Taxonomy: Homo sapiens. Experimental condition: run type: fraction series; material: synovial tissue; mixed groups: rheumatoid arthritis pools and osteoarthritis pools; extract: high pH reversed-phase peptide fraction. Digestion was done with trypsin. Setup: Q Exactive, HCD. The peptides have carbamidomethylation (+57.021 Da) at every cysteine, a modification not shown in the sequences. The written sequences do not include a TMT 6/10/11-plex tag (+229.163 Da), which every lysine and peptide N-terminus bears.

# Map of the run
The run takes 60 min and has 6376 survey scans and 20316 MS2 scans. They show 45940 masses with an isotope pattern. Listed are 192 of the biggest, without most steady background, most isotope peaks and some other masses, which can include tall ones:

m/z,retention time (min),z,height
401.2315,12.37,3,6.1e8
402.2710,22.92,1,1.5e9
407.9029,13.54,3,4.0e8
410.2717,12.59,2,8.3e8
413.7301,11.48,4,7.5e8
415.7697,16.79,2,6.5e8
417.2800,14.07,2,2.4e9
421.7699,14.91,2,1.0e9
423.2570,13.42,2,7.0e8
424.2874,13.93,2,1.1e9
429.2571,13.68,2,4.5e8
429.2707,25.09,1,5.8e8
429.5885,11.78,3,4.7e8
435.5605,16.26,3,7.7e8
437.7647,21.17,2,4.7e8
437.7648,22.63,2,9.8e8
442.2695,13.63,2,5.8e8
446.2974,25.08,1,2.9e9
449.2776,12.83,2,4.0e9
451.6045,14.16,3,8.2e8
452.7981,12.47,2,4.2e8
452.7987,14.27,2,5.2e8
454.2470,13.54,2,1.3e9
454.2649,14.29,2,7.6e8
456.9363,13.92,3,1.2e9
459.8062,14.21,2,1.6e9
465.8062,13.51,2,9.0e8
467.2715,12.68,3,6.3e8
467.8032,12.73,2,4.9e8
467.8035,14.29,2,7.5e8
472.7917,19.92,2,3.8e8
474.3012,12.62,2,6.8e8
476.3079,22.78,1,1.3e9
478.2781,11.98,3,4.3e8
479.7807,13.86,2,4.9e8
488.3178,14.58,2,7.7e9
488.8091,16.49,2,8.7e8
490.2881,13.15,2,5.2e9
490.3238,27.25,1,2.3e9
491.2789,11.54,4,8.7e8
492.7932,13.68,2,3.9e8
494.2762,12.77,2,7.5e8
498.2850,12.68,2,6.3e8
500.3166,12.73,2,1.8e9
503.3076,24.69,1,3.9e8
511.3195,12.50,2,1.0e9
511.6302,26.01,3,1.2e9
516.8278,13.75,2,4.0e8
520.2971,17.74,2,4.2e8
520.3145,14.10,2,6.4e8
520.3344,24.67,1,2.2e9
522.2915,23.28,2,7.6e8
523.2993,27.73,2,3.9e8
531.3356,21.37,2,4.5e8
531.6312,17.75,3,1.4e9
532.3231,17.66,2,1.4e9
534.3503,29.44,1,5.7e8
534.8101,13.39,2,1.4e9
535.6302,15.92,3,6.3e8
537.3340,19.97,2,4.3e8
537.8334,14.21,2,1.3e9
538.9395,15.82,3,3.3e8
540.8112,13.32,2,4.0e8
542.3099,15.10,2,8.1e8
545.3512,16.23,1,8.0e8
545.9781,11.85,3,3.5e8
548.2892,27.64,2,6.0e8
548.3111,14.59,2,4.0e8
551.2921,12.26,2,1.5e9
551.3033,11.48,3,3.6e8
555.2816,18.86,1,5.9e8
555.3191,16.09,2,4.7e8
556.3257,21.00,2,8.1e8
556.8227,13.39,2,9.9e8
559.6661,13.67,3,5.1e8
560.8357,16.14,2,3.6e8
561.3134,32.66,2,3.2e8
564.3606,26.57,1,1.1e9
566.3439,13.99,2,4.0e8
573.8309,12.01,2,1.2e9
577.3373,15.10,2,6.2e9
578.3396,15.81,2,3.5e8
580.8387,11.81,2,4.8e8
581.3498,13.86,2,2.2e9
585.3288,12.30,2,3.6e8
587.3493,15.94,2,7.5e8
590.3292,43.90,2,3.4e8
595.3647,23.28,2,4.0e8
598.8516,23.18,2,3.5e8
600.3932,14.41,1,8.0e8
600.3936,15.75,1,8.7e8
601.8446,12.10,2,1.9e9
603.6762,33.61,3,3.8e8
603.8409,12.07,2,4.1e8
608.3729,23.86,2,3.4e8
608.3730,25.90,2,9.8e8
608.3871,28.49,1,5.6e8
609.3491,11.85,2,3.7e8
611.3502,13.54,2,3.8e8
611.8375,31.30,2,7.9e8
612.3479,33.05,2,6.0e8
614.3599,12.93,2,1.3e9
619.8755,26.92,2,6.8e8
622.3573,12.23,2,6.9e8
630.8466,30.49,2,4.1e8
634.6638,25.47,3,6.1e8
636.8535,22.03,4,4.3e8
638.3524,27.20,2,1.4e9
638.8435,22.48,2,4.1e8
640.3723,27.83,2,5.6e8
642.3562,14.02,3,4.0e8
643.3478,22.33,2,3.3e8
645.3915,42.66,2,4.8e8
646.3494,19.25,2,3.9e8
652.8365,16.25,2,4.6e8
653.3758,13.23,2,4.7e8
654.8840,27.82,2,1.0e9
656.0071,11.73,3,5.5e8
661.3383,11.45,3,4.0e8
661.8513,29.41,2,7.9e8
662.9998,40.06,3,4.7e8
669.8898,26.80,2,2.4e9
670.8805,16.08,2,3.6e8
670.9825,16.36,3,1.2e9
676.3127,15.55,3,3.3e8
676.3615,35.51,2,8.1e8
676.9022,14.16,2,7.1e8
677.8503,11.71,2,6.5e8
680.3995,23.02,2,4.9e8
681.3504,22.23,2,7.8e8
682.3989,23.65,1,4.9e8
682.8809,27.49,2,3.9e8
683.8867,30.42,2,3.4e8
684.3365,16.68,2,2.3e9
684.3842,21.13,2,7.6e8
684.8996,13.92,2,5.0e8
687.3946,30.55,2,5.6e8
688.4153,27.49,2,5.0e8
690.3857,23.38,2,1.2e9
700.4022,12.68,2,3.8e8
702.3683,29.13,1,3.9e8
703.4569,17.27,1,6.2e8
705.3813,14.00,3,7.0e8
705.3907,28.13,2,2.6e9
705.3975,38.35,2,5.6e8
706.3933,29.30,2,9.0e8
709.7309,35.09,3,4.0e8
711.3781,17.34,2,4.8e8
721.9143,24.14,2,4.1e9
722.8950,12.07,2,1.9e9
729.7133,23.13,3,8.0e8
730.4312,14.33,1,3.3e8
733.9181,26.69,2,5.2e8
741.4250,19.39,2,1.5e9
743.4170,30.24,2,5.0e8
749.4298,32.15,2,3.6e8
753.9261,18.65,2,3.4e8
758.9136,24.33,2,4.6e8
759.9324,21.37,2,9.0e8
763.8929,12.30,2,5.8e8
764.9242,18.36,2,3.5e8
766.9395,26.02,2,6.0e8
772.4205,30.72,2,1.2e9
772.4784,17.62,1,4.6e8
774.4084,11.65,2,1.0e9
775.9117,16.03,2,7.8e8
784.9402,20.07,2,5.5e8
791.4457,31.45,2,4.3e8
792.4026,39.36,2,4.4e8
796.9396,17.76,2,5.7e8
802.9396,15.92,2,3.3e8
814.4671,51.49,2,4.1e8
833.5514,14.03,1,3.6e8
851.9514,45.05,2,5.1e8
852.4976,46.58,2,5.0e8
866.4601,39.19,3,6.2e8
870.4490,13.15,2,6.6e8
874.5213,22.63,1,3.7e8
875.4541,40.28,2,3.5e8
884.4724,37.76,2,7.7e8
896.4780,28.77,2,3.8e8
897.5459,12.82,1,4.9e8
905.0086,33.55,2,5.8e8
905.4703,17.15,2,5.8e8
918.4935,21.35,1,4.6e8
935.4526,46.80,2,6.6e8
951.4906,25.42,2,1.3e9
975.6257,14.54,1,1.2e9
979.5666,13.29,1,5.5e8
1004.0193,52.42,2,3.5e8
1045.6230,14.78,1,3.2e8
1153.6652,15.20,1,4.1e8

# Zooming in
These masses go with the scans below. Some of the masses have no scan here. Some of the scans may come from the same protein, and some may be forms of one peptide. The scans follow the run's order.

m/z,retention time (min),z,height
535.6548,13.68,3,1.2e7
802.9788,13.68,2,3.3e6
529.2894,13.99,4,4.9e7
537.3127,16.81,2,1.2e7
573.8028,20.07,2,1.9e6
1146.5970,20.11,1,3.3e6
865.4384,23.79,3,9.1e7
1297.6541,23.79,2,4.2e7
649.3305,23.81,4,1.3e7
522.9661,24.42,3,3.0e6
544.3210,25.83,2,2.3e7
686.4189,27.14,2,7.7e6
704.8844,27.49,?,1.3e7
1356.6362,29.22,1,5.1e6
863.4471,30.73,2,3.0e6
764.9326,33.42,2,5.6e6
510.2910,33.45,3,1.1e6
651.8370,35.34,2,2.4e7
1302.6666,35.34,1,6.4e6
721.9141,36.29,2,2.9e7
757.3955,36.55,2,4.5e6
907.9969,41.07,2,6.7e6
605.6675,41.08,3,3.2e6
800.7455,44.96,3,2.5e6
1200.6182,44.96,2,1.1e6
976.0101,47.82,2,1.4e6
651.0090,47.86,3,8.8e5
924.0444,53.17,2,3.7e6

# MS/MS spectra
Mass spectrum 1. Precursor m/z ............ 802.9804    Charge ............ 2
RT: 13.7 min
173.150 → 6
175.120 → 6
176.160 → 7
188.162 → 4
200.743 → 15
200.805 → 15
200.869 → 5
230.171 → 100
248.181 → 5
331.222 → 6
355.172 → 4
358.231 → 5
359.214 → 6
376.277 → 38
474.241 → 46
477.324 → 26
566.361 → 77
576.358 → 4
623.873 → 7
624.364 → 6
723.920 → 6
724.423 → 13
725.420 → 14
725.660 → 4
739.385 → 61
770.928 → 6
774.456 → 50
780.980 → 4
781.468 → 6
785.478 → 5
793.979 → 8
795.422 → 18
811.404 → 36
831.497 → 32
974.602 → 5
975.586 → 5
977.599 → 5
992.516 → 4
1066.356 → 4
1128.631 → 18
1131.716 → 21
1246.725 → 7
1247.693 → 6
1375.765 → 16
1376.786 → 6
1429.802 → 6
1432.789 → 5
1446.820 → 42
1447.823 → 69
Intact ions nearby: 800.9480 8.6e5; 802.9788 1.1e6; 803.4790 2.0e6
Annotated peaks: 376.277 (y1 +K), 477.324 (y2 +T), 774.456 (y5 +PAE), 1131.716 (y6 +K), 566.361 (y6 2+), 623.873 (y7 2+ +D), 359.214 (b1 +E), 474.241 (b2 +D), 831.497 (b3 +K), 1128.631 (b6 +PAE), 331.222 (a1), 793.979 (parent-H2O 2+), 230.171 (intact tag)
Potential peptides:
  EDKPAETK [confident]

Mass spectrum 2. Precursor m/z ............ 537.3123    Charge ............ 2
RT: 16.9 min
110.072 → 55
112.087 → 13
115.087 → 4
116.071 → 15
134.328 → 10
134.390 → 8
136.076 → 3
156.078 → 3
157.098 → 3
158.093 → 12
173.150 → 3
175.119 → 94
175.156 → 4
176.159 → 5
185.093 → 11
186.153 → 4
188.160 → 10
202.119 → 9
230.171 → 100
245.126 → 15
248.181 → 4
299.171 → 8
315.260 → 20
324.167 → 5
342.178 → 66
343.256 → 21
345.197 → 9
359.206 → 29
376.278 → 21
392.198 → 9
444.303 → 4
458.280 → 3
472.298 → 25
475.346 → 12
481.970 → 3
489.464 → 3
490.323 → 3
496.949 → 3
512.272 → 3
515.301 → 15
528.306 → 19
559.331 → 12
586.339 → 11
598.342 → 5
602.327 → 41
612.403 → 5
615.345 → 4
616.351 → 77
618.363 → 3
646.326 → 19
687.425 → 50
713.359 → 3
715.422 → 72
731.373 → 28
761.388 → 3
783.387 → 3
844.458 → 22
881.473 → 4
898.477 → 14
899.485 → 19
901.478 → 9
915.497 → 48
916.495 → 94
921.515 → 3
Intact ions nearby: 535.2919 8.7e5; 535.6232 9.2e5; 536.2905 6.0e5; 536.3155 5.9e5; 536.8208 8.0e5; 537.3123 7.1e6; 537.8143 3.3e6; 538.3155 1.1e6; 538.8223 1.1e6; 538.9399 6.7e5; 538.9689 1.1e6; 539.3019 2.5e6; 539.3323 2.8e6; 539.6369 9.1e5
Annotated peaks: 175.119 (y1 +R), 359.206 (y3 +PS), 458.280 (y4 +V), 515.301 (y5 +G), 602.327 (y6 +S), 731.373 (y7 +E), 343.256 (b1 +L), 472.298 (b2 +E), 559.331 (b3 +S), 616.351 (b4 +G), 715.422 (b5 +V), 158.093 (y1-NH3), 245.126 (y2-NH3), 342.178 (y3-NH3), 713.359 (y7-H2O), 598.342 (b4-H2O), 315.260 (a1), 444.303 (a2), 687.425 (a5), 528.306 (parent-H2O 2+), 157.098 (int(GV)), 185.093 (int(PS)), 112.087 (imm R-NH3), 230.171 (intact tag)
Potential peptides:
  LESGVPSR [confident]

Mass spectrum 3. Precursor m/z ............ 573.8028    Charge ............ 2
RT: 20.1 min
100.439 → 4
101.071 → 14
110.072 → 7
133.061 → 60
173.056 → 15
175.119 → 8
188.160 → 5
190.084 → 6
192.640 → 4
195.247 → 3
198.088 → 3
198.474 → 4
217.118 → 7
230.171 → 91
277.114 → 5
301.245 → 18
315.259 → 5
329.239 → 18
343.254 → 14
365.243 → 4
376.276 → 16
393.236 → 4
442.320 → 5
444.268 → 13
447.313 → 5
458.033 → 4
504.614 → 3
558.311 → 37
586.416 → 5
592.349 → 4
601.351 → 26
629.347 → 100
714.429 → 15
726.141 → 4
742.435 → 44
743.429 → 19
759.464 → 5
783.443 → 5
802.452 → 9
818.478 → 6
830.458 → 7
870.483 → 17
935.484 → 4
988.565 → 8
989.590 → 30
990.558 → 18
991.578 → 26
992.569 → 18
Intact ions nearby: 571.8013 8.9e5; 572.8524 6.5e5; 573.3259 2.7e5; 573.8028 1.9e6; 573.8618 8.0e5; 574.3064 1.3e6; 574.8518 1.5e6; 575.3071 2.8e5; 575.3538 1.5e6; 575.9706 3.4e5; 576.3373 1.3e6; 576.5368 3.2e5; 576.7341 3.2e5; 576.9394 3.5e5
Annotated peaks: 133.061 (y1 +N), 190.084 (y2 +G), 277.114 (y3 +S), 329.239 (b1 +V), 444.268 (b2 +D), 558.311 (b3 +N), 629.347 (b4 +A), 742.435 (b5 +L), 870.483 (b6 +Q), 173.056 (y2-NH3), 301.245 (a1), 601.351 (a4), 101.071 (imm Q), 230.171 (intact tag)
Potential peptides:
  VDNALQSGN [confident]

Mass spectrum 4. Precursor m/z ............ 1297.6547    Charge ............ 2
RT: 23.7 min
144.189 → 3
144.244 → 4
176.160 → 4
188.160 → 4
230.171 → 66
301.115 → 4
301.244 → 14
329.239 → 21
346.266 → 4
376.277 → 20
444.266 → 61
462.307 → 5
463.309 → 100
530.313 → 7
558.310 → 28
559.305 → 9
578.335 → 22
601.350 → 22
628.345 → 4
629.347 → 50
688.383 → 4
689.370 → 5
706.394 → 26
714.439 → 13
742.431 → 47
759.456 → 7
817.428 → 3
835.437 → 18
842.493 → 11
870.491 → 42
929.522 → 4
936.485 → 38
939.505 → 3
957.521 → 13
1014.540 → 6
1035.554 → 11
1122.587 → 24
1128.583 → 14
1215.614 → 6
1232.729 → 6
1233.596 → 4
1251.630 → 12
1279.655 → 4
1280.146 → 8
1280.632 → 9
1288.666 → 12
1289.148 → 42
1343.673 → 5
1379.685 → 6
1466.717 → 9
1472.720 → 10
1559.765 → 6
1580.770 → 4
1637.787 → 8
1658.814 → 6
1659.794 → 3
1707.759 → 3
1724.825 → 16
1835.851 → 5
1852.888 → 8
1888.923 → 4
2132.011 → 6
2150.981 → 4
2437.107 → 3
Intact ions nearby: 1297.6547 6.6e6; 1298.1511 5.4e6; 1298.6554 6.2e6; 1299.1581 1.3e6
Against scan 3, the neutral mass is about 1447.70 Da heavier. Recurring here: scan 3's b1, b2, b3, b4, b5 and b6. Shifted by that mass: that scan's y1 to 1580.770 (y12 here), y2 to 1637.787 (y13 here), y3 to 1724.825 (y14 here).
Annotated peaks: 376.277 (y1 +K), 463.309 (y2 +S), 578.335 (y3 +D), 706.394 (y4 +Q), 835.437 (y5 +E), 936.485 (y6 +T), 1035.554 (y7 +V), 1122.587 (y8 +S), 1251.630 (y9 +E), 1379.685 (y10 +Q), 1466.717 (y11 +S), 1580.770 (y12 +N), 1637.787 (y13 +G), 1724.825 (y14 +S), 1852.888 (y15 +Q), 329.239 (b1 +V), 444.266 (b2 +D), 558.310 (b3 +N), 629.347 (b4 +A), 742.431 (b5 +L), 870.491 (b6 +Q), 957.521 (b7 +S), 1014.540 (b8 +G), 1128.583 (b9 +N), 1215.614 (b10 +S), 1343.673 (b11 +Q), 1472.720 (b12 +E), 1559.765 (b13 +S), 1658.814 (b14 +V), 1888.923 (b16 +TE), 2132.011 (b18 +QD), 688.383 (y4-H2O), 689.370 (y4-NH3), 817.428 (y5-H2O), 1835.851 (y15-NH3), 939.505 (b7-H2O), 301.244 (a1), 530.313 (a3), 601.350 (a4), 714.439 (a5), 842.493 (a6), 929.522 (a7), 1289.148 (parent-NH3 2+), 301.115 (int(DNA)), 230.171 (intact tag)
Potential peptides:
  VDNALQSGNSQESVTEQDSK [confident]

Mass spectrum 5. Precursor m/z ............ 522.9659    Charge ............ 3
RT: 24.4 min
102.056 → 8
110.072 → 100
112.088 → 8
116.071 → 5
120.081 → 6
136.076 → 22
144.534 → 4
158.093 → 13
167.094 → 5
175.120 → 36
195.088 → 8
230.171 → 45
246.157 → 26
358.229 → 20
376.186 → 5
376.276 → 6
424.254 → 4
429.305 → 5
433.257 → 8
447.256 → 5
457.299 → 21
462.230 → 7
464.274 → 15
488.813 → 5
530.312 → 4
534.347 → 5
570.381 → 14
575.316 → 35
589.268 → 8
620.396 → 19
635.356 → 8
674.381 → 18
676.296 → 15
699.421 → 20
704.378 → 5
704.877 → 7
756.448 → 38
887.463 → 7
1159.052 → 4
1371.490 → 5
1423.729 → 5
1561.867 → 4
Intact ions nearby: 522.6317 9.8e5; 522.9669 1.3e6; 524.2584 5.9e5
Annotated peaks: 175.120 (y1 +R), 246.157 (y2 +A), 462.230 (y4 +SE), 575.316 (y5 +L), 674.381 (y6 +V), 358.229 (b1 +Q), 457.299 (b2 +V), 570.381 (b3 +L), 699.421 (b4 +E), 756.448 (b5 +G), 447.256 (b6 2+ +H), 158.093 (y1-NH3), 429.305 (a2), 167.094 (int(GH-CO)), 195.088 (int(GH)), 102.056 (imm E), 110.072 (imm H), 112.088 (imm R-NH3), 230.171 (intact tag)
Potential peptides:
  QVLEGHVLSEAR [confident]

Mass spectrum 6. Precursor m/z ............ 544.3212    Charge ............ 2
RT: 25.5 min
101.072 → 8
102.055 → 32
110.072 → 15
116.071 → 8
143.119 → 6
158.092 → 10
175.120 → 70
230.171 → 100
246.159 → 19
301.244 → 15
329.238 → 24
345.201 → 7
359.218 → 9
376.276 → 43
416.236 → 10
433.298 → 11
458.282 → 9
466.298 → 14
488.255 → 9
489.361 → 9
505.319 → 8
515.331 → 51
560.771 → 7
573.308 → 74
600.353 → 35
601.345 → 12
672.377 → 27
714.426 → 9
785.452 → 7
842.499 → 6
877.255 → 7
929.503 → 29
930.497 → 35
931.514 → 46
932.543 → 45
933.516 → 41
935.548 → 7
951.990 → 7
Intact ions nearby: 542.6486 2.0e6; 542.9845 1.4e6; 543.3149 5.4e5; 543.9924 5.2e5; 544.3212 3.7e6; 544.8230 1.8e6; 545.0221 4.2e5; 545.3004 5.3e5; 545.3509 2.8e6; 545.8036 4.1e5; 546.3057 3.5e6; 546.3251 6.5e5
Annotated peaks: 175.120 (y1 +R), 515.331 (y4 +VLQ), 329.238 (b1 +V), 458.282 (b2 +E), 573.308 (b3 +D), 672.377 (b4 +V), 785.452 (b5 +L), 158.092 (y1-NH3), 301.244 (a1), 101.072 (imm Q), 102.055 (imm E), 230.171 (intact tag)
Potential peptides:
  VEDVLQR [confident]

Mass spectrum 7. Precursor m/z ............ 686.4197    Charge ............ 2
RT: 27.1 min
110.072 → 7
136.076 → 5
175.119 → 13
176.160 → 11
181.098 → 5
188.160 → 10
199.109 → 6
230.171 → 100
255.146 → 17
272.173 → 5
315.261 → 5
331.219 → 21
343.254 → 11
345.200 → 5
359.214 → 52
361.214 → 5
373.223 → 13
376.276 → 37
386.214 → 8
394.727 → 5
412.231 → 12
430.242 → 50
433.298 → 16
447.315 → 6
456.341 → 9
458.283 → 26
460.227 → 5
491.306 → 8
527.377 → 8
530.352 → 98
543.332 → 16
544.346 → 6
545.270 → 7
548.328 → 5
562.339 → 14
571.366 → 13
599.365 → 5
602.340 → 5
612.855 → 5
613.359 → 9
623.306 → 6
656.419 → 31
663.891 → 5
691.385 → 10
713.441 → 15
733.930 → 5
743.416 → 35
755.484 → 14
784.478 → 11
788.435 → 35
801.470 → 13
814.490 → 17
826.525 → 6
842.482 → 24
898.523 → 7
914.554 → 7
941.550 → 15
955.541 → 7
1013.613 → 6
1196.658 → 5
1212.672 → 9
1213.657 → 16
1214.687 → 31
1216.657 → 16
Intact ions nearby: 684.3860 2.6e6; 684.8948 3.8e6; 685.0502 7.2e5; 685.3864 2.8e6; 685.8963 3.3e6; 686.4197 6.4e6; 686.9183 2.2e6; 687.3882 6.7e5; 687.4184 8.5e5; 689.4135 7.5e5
Annotated peaks: 376.276 (y1 +K), 433.298 (y2 +G), 530.352 (y3 +P), 801.470 (y6 +DGV), 914.554 (y7 +I), 1013.613 (y8 +V), 359.214 (b1 +E), 458.283 (b2 +V), 571.366 (b3 +I), 743.416 (b5 +DG), 842.482 (b6 +V), 331.219 (a1), 814.490 (a6), 230.171 (intact tag)
Potential peptides:
  EVIDGVPGK [confident]

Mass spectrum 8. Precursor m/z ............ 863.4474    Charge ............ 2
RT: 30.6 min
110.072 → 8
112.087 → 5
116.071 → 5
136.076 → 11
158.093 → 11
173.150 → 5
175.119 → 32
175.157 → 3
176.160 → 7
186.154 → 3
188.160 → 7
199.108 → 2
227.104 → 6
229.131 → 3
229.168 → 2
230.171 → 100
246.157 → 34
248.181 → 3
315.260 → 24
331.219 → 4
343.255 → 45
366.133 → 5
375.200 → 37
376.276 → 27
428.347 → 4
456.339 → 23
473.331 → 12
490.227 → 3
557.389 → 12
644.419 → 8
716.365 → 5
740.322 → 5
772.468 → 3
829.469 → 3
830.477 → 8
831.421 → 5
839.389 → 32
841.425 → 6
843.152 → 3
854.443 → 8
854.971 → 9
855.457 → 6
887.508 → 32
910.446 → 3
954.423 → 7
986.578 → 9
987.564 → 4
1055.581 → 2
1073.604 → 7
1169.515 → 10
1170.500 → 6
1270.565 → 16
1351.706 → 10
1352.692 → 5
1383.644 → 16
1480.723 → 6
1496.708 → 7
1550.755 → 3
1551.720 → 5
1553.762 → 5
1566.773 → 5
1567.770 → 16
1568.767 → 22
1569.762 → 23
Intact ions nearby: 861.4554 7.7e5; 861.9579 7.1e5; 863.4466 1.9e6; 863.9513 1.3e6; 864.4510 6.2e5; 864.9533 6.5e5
Annotated peaks: 175.119 (y1 +R), 246.157 (y2 +A), 375.200 (y3 +E), 490.227 (y4 +D), 740.322 (y6 +SY), 839.389 (y7 +V), 954.423 (y8 +D), 1169.515 (y10 +SQ), 1270.565 (y11 +T), 1383.644 (y12 +L), 343.255 (b1 +L), 456.339 (b2 +L), 557.389 (b3 +T), 644.419 (b4 +S), 887.508 (b6 +QD), 986.578 (b7 +V), 1073.604 (b8 +S), 1351.706 (b10 +YD), 1480.723 (b11 +E), 158.093 (y1-NH3), 229.131 (y2-NH3), 315.260 (a1), 428.347 (a2), 854.443 (parent-H2O 2+), 366.133 (int(SYD)), 112.087 (imm R-NH3), 136.076 (imm Y), 230.171 (intact tag)
Potential peptides:
  LLTSQDVSYDEAR [confident]

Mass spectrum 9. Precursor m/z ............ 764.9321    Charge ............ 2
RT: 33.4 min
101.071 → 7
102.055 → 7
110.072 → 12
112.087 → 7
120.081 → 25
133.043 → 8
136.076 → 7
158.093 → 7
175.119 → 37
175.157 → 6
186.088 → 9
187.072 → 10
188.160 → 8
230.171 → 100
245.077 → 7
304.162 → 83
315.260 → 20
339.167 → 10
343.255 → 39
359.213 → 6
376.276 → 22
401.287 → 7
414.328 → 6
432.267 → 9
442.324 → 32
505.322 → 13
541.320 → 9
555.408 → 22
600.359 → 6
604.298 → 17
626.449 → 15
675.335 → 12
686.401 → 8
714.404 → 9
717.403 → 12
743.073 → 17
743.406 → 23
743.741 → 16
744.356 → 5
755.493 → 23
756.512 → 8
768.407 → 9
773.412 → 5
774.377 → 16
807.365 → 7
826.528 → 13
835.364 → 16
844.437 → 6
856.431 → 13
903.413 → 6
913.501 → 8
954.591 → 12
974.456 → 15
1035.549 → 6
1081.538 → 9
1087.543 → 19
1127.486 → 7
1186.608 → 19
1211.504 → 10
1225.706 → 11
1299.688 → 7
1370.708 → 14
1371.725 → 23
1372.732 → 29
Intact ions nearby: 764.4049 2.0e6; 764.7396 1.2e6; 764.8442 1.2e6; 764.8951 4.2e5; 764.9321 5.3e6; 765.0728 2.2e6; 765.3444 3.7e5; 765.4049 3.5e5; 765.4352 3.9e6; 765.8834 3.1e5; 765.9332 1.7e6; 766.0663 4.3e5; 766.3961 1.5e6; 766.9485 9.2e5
Annotated peaks: 175.119 (y1 +R), 304.162 (y2 +E), 774.377 (y7), 903.413 (y8 +E), 974.456 (y9 +A), 1087.543 (y10 +L), 1186.608 (y11 +V), 343.255 (b1 +L), 442.324 (b2 +V), 555.408 (b3 +L), 626.449 (b4 +A), 755.493 (b5 +E), 826.528 (b6 +A), 954.591 (b7 +Q), 1225.706 (b10 +VGD), 158.093 (y1-NH3), 315.260 (a1), 414.328 (a2), 101.071 (imm Q), 102.055 (imm E), 112.087 (imm R-NH3), 230.171 (intact tag)
Potential peptides:
  LVLAEAQVGDER [confident]

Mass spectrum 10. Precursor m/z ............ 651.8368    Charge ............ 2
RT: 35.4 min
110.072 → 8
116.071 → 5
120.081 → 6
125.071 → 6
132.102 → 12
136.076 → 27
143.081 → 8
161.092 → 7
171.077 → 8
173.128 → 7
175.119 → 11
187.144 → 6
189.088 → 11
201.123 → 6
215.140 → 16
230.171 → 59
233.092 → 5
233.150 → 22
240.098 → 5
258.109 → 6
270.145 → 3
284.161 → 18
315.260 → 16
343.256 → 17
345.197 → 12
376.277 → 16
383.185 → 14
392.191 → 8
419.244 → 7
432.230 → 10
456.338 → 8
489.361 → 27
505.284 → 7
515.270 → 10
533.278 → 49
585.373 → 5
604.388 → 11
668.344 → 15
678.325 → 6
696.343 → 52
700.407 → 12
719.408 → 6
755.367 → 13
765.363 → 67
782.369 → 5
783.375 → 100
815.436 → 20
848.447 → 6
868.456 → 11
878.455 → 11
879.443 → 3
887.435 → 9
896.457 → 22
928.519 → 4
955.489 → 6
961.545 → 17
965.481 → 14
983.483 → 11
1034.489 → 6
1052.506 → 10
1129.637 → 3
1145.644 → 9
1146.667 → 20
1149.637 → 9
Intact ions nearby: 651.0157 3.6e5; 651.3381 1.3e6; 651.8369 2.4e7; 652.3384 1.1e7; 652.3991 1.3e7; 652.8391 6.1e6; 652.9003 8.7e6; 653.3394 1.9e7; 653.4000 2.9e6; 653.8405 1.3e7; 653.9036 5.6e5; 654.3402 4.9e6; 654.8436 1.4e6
Annotated peaks: 132.102 (y1 +L), 233.150 (y2 +T), 345.197 (b1 +D), 432.230 (b2 +S), 533.278 (b3 +T), 696.343 (b4 +Y), 783.375 (b5 +S), 896.457 (b6 +L), 983.483 (b7 +S), 215.140 (y2-H2O), 515.270 (b3-H2O), 678.325 (b4-H2O), 765.363 (b5-H2O), 878.455 (b6-H2O), 965.481 (b7-H2O), 1052.506 (b8-H2O), 505.284 (a3), 668.344 (a4), 955.489 (a7), 161.092 (int(ST-CO)), 171.077 (int(ST-H2O)), 173.128 (int(SL-CO)), 189.088 (int(ST)), 201.123 (int(SL)), 136.076 (imm Y), 230.171 (intact tag)
Potential peptides:
  DSTYSLSSTL [confident]

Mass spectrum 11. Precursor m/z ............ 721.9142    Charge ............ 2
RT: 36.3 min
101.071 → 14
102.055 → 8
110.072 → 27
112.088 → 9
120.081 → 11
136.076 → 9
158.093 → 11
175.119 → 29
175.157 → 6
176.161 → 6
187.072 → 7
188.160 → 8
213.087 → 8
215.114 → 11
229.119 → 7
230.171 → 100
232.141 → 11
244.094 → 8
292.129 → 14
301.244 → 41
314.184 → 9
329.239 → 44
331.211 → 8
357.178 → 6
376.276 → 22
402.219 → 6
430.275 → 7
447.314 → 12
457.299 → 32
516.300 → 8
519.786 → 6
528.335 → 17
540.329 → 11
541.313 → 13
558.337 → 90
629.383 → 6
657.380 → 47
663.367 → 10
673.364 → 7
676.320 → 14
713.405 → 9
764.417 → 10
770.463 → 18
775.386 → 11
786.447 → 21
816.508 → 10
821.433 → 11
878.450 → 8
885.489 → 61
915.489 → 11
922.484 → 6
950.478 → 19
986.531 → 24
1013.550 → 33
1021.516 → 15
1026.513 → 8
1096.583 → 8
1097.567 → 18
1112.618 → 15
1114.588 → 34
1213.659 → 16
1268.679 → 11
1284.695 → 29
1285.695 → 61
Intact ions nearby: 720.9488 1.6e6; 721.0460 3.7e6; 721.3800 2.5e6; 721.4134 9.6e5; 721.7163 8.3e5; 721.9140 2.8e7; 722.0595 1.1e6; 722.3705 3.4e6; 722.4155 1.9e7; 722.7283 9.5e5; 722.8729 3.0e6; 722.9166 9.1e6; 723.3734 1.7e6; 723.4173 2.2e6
Annotated peaks: 175.119 (y1 +R), 232.141 (y2 +G), 331.211 (y3 +V), 430.275 (y4 +V), 558.337 (y5 +Q), 673.364 (y6 +D), 786.447 (y7 +L), 915.489 (y8 +E), 986.531 (y9 +A), 1114.588 (y10 +Q), 329.239 (b1 +V), 457.299 (b2 +Q), 528.335 (b3 +A), 657.380 (b4 +E), 770.463 (b5 +L), 885.489 (b6 +D), 1013.550 (b7 +Q), 1112.618 (b8 +V), 158.093 (y1-NH3), 215.114 (y2-NH3), 314.184 (y3-NH3), 541.313 (y5-NH3), 1096.583 (y10-H2O), 1097.567 (y10-NH3), 301.244 (a1), 629.383 (a4), 713.405 (parent-NH3 2+), 229.119 (int(LD)), 244.094 (int(DQ)), 357.178 (int(LDQ)), 101.071 (imm Q), 102.055 (imm E), 112.088 (imm R-NH3), 230.171 (intact tag)
Potential peptides:
  VQAELDQVVGR [confident]

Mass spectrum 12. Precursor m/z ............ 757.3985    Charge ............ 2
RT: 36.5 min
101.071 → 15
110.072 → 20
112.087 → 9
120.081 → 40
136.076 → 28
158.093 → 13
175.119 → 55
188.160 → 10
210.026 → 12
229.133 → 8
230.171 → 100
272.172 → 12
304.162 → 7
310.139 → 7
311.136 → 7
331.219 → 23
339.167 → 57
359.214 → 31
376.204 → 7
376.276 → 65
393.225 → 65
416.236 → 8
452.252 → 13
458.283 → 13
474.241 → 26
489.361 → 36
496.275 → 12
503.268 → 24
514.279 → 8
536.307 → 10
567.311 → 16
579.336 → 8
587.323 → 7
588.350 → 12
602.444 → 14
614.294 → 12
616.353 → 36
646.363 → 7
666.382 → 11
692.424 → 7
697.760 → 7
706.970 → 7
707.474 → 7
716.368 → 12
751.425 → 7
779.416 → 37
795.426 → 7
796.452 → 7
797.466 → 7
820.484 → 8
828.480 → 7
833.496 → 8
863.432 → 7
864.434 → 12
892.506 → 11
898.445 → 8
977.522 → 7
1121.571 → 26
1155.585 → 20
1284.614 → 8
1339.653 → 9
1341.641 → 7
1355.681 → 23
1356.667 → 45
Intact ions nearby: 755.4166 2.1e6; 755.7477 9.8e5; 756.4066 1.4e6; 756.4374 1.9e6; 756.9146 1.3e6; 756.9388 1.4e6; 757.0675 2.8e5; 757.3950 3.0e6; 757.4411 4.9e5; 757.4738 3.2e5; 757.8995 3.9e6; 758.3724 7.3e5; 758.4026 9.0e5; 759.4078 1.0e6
Annotated peaks: 175.119 (y1 +R), 393.225 (y3 +FA), 898.445 (y7), 1155.585 (y10 +GSI), 359.214 (b1 +E), 416.236 (b2 +G), 503.268 (b3 +S), 616.353 (b4 +I), 779.416 (b5 +Y), 892.506 (b6 +L), 1121.571 (b8 +ND), 158.093 (y1-NH3), 229.133 (y2-NH3), 331.219 (a1), 751.425 (a5), 112.087 (imm R-NH3), 120.081 (imm F), 136.076 (imm Y), 230.171 (intact tag)
Potential peptides:
  EGSIYLNDFAR [confident]

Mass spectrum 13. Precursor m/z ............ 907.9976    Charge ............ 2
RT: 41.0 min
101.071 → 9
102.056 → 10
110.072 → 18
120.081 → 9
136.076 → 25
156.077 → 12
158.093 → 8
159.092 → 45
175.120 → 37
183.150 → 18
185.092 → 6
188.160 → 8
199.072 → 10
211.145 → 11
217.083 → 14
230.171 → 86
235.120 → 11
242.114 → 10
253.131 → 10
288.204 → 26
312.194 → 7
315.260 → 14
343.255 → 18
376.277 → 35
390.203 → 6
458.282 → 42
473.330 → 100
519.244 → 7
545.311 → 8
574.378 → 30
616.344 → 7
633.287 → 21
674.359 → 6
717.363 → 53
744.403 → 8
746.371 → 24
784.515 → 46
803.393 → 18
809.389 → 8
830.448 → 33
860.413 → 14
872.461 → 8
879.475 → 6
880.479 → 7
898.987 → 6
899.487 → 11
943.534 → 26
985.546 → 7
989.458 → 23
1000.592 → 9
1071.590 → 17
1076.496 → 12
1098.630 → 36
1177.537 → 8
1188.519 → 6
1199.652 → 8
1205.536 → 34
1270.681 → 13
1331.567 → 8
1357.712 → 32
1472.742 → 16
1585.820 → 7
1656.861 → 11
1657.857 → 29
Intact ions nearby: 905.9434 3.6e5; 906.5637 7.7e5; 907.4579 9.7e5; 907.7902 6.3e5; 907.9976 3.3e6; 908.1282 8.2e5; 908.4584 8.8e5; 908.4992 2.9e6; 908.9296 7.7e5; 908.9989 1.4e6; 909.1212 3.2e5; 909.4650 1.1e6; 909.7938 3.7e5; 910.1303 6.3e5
Annotated peaks: 175.120 (y1 +R), 288.204 (y2 +I), 616.344 (y5 +AQE), 744.403 (y6 +Q), 872.461 (y7 +Q), 985.546 (y8 +L), 1098.630 (y9 +L), 1357.712 (y12 +SGD), 1472.742 (y13 +D), 343.255 (b1 +L), 458.282 (b2 +D), 545.311 (b3 +S), 717.363 (b5 +GD), 830.448 (b6 +L), 943.534 (b7 +L), 1071.590 (b8 +Q), 1199.652 (b9 +Q), 1270.681 (b10 +A), 158.093 (y1-NH3), 315.260 (a1), 898.987 (parent-H2O 2+), 899.487 (parent-NH3 2+), 101.071 (imm Q), 102.056 (imm E), 230.171 (intact tag)
Potential peptides:
  LDSGDLLQQAQEIR [confident]

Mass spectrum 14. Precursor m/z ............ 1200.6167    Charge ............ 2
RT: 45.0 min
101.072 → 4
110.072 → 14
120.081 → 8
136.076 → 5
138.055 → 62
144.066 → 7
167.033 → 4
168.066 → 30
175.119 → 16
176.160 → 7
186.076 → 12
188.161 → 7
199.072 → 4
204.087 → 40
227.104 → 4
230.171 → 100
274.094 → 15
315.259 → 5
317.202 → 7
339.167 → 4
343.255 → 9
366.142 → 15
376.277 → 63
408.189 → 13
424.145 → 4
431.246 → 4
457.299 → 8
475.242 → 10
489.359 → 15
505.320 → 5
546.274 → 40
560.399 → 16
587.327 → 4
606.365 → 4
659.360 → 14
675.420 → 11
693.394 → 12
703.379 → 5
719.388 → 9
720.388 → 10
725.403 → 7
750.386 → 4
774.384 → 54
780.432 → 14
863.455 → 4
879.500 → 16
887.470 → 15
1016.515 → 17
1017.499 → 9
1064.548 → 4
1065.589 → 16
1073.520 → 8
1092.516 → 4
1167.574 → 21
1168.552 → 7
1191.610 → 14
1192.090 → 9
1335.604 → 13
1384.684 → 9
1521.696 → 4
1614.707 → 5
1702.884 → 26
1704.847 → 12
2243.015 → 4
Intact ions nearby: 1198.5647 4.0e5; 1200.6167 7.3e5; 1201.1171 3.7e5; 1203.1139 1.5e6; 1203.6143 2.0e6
Annotated peaks: 376.277 (y1 +K), 505.320 (y2 +E), 606.365 (y3 +T), 693.394 (y4 +S), 780.432 (y5 +S), 879.500 (y6 +V), 1065.589 (y8 +SV), 317.202 (b1 +S), 431.246 (b2 +N), 546.274 (b3 +D), 659.360 (b4 +I), 774.384 (b5 +D), 887.470 (b6 +L), 1016.515 (b7 +E), 1073.520 (b8 +G), 1191.610 (parent-H2O 2+), 1192.090 (parent-NH3 2+), 120.081 (imm F), 230.171 (intact tag)
Potential peptides:
  SNDIDLEGFDSVVSSTEK [confident]

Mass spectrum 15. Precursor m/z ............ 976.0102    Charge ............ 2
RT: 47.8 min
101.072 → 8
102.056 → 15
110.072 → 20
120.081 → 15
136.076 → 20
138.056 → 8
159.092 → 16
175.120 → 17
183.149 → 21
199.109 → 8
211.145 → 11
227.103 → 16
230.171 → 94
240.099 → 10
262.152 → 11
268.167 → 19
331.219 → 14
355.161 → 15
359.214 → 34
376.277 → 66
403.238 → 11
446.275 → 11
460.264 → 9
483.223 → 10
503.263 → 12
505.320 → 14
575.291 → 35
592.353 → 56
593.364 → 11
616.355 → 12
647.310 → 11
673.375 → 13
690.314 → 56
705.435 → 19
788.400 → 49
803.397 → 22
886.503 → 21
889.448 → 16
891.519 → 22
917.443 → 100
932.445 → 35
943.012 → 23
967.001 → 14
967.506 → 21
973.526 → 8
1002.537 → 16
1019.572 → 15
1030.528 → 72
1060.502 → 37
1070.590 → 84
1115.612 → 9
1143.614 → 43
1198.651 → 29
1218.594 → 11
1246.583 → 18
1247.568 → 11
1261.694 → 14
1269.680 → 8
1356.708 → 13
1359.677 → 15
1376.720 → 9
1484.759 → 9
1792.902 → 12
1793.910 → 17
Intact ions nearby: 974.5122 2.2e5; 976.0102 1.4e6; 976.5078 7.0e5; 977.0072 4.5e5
Annotated peaks: 376.277 (y1 +K), 505.320 (y2 +E), 592.353 (y3 +S), 705.435 (y4 +I), 891.519 (y5 +W), 1019.572 (y6 +Q), 1261.694 (y8 +LE), 1376.720 (y9 +D), 359.214 (b1 +E), 460.264 (b2 +T), 575.291 (b3 +D), 690.314 (b4 +D), 803.397 (b5 +L), 932.445 (b6 +E), 1060.502 (b7 +Q), 1246.583 (b8 +W), 1359.677 (b9 +I), 1002.537 (y6-NH3), 788.400 (y11-NH3 2+), 331.219 (a1), 1218.594 (a8), 967.001 (parent-H2O 2+), 967.506 (parent-NH3 2+), 101.072 (imm Q), 102.056 (imm E), 159.092 (imm W), 230.171 (intact tag)
Potential peptides:
  ETDDLEQWISEK [confident]

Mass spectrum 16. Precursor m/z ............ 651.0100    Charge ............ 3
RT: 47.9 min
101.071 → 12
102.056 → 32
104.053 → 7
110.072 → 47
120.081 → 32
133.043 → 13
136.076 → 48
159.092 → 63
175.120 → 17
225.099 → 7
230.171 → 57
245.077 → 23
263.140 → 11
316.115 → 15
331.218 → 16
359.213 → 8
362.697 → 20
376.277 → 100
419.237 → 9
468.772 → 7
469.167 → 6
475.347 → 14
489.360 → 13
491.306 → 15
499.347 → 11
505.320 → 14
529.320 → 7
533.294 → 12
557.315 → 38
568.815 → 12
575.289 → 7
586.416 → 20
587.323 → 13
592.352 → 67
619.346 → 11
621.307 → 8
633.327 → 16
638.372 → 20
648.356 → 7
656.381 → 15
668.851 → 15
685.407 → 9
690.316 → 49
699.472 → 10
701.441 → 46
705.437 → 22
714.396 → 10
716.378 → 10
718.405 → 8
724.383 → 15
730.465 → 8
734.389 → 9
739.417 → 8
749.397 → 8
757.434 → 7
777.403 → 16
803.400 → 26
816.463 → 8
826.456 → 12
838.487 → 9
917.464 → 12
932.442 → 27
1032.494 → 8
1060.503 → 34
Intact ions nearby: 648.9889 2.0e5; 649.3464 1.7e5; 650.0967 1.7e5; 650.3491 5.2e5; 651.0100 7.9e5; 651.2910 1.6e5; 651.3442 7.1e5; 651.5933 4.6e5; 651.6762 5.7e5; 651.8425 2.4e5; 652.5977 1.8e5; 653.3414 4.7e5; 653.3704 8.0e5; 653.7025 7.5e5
The same neutral mass as scan 15, in a different charge state and at about the same time. Shared peaks include scan 15's b4, b5, b6, b7, y1, y2, y3 and y4.
Annotated peaks: 376.277 (y1 +K), 505.320 (y2 +E), 592.352 (y3 +S), 705.437 (y4 +I), 359.213 (b1 +E), 575.289 (b3 +TD), 690.316 (b4 +D), 803.400 (b5 +L), 932.442 (b6 +E), 1060.503 (b7 +Q), 331.218 (a1), 101.071 (imm Q), 102.056 (imm E), 159.092 (imm W), 230.171 (intact tag)
Potential peptides:
  ETDDLEQWISEK [confident]

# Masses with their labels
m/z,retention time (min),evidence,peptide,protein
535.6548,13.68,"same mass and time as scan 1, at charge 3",EDKPAETK,LIMA1
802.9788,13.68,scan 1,EDKPAETK,LIMA1
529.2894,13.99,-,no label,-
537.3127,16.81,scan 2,LESGVPSR,Immunoglobulin kappa light chain (P0DOX7) (or a close relative)
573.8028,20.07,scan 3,VDNALQSGN,Immunoglobulin kappa light chain (P0DOX7) (or a close relative)
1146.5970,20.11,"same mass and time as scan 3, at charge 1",VDNALQSGN,Immunoglobulin kappa light chain (P0DOX7) (or a close relative)
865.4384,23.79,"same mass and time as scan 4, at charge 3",VDNALQSGNSQESVTEQDSK,Immunoglobulin kappa light chain (P0DOX7) (or a close relative)
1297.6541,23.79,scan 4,VDNALQSGNSQESVTEQDSK,Immunoglobulin kappa light chain (P0DOX7) (or a close relative)
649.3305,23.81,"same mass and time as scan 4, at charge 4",VDNALQSGNSQESVTEQDSK,Immunoglobulin kappa light chain (P0DOX7) (or a close relative)
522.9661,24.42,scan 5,QVLEGHVLSEAR,CYP1B1
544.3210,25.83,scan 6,VEDVLQR,SPTB (or a close relative)
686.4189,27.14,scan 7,EVIDGVPGK,MYOM1
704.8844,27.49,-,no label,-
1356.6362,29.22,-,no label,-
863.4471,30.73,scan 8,LLTSQDVSYDEAR,SPTB
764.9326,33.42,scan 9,LVLAEAQVGDER,BCAM
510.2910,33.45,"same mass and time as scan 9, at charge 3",LVLAEAQVGDER,BCAM
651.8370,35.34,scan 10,DSTYSLSSTL,Immunoglobulin kappa light chain (P0DOX7) (or a close relative)
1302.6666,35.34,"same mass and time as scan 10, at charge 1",DSTYSLSSTL,Immunoglobulin kappa light chain (P0DOX7) (or a close relative)
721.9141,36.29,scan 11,VQAELDQVVGR,CYP1B1
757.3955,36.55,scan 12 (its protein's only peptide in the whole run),EGSIYLNDFAR,STAB1 (rests on one peptide)
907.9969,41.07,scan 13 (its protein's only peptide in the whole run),LDSGDLLQQAQEIR,NAPRT (rests on one peptide)
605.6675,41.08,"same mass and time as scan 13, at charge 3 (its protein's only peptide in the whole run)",LDSGDLLQQAQEIR,NAPRT (rests on one peptide)
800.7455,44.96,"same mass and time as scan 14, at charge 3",SNDIDLEGFDSVVSSTEK,SH3KBP1
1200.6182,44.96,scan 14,SNDIDLEGFDSVVSSTEK,SH3KBP1
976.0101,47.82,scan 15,ETDDLEQWISEK,SPTB
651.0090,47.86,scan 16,ETDDLEQWISEK,SPTB
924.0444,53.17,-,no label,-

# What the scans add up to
- Scans 2, 3, 4 and 10: 4 peptides of Immunoglobulin kappa light chain (P0DOX7). These scans cover residues 54-61 and 150-179 of its 214 residues. Each could also come from a close relative.
- Scans 5 and 11: 2 peptides of Cytochrome P450 1B1 (CYP1B1, Q16678). These scans cover residues 164-175 and 356-366 of its 543 residues.
- Scans 6, 8, 15 and 16: 3 peptides of Spectrin beta chain, erythrocytic (SPTB, P11277). These scans cover residues 1294-1306, 1534-1540 and 1698-1709 of its 2137 residues. 1 of the peptides could also come from a close relative.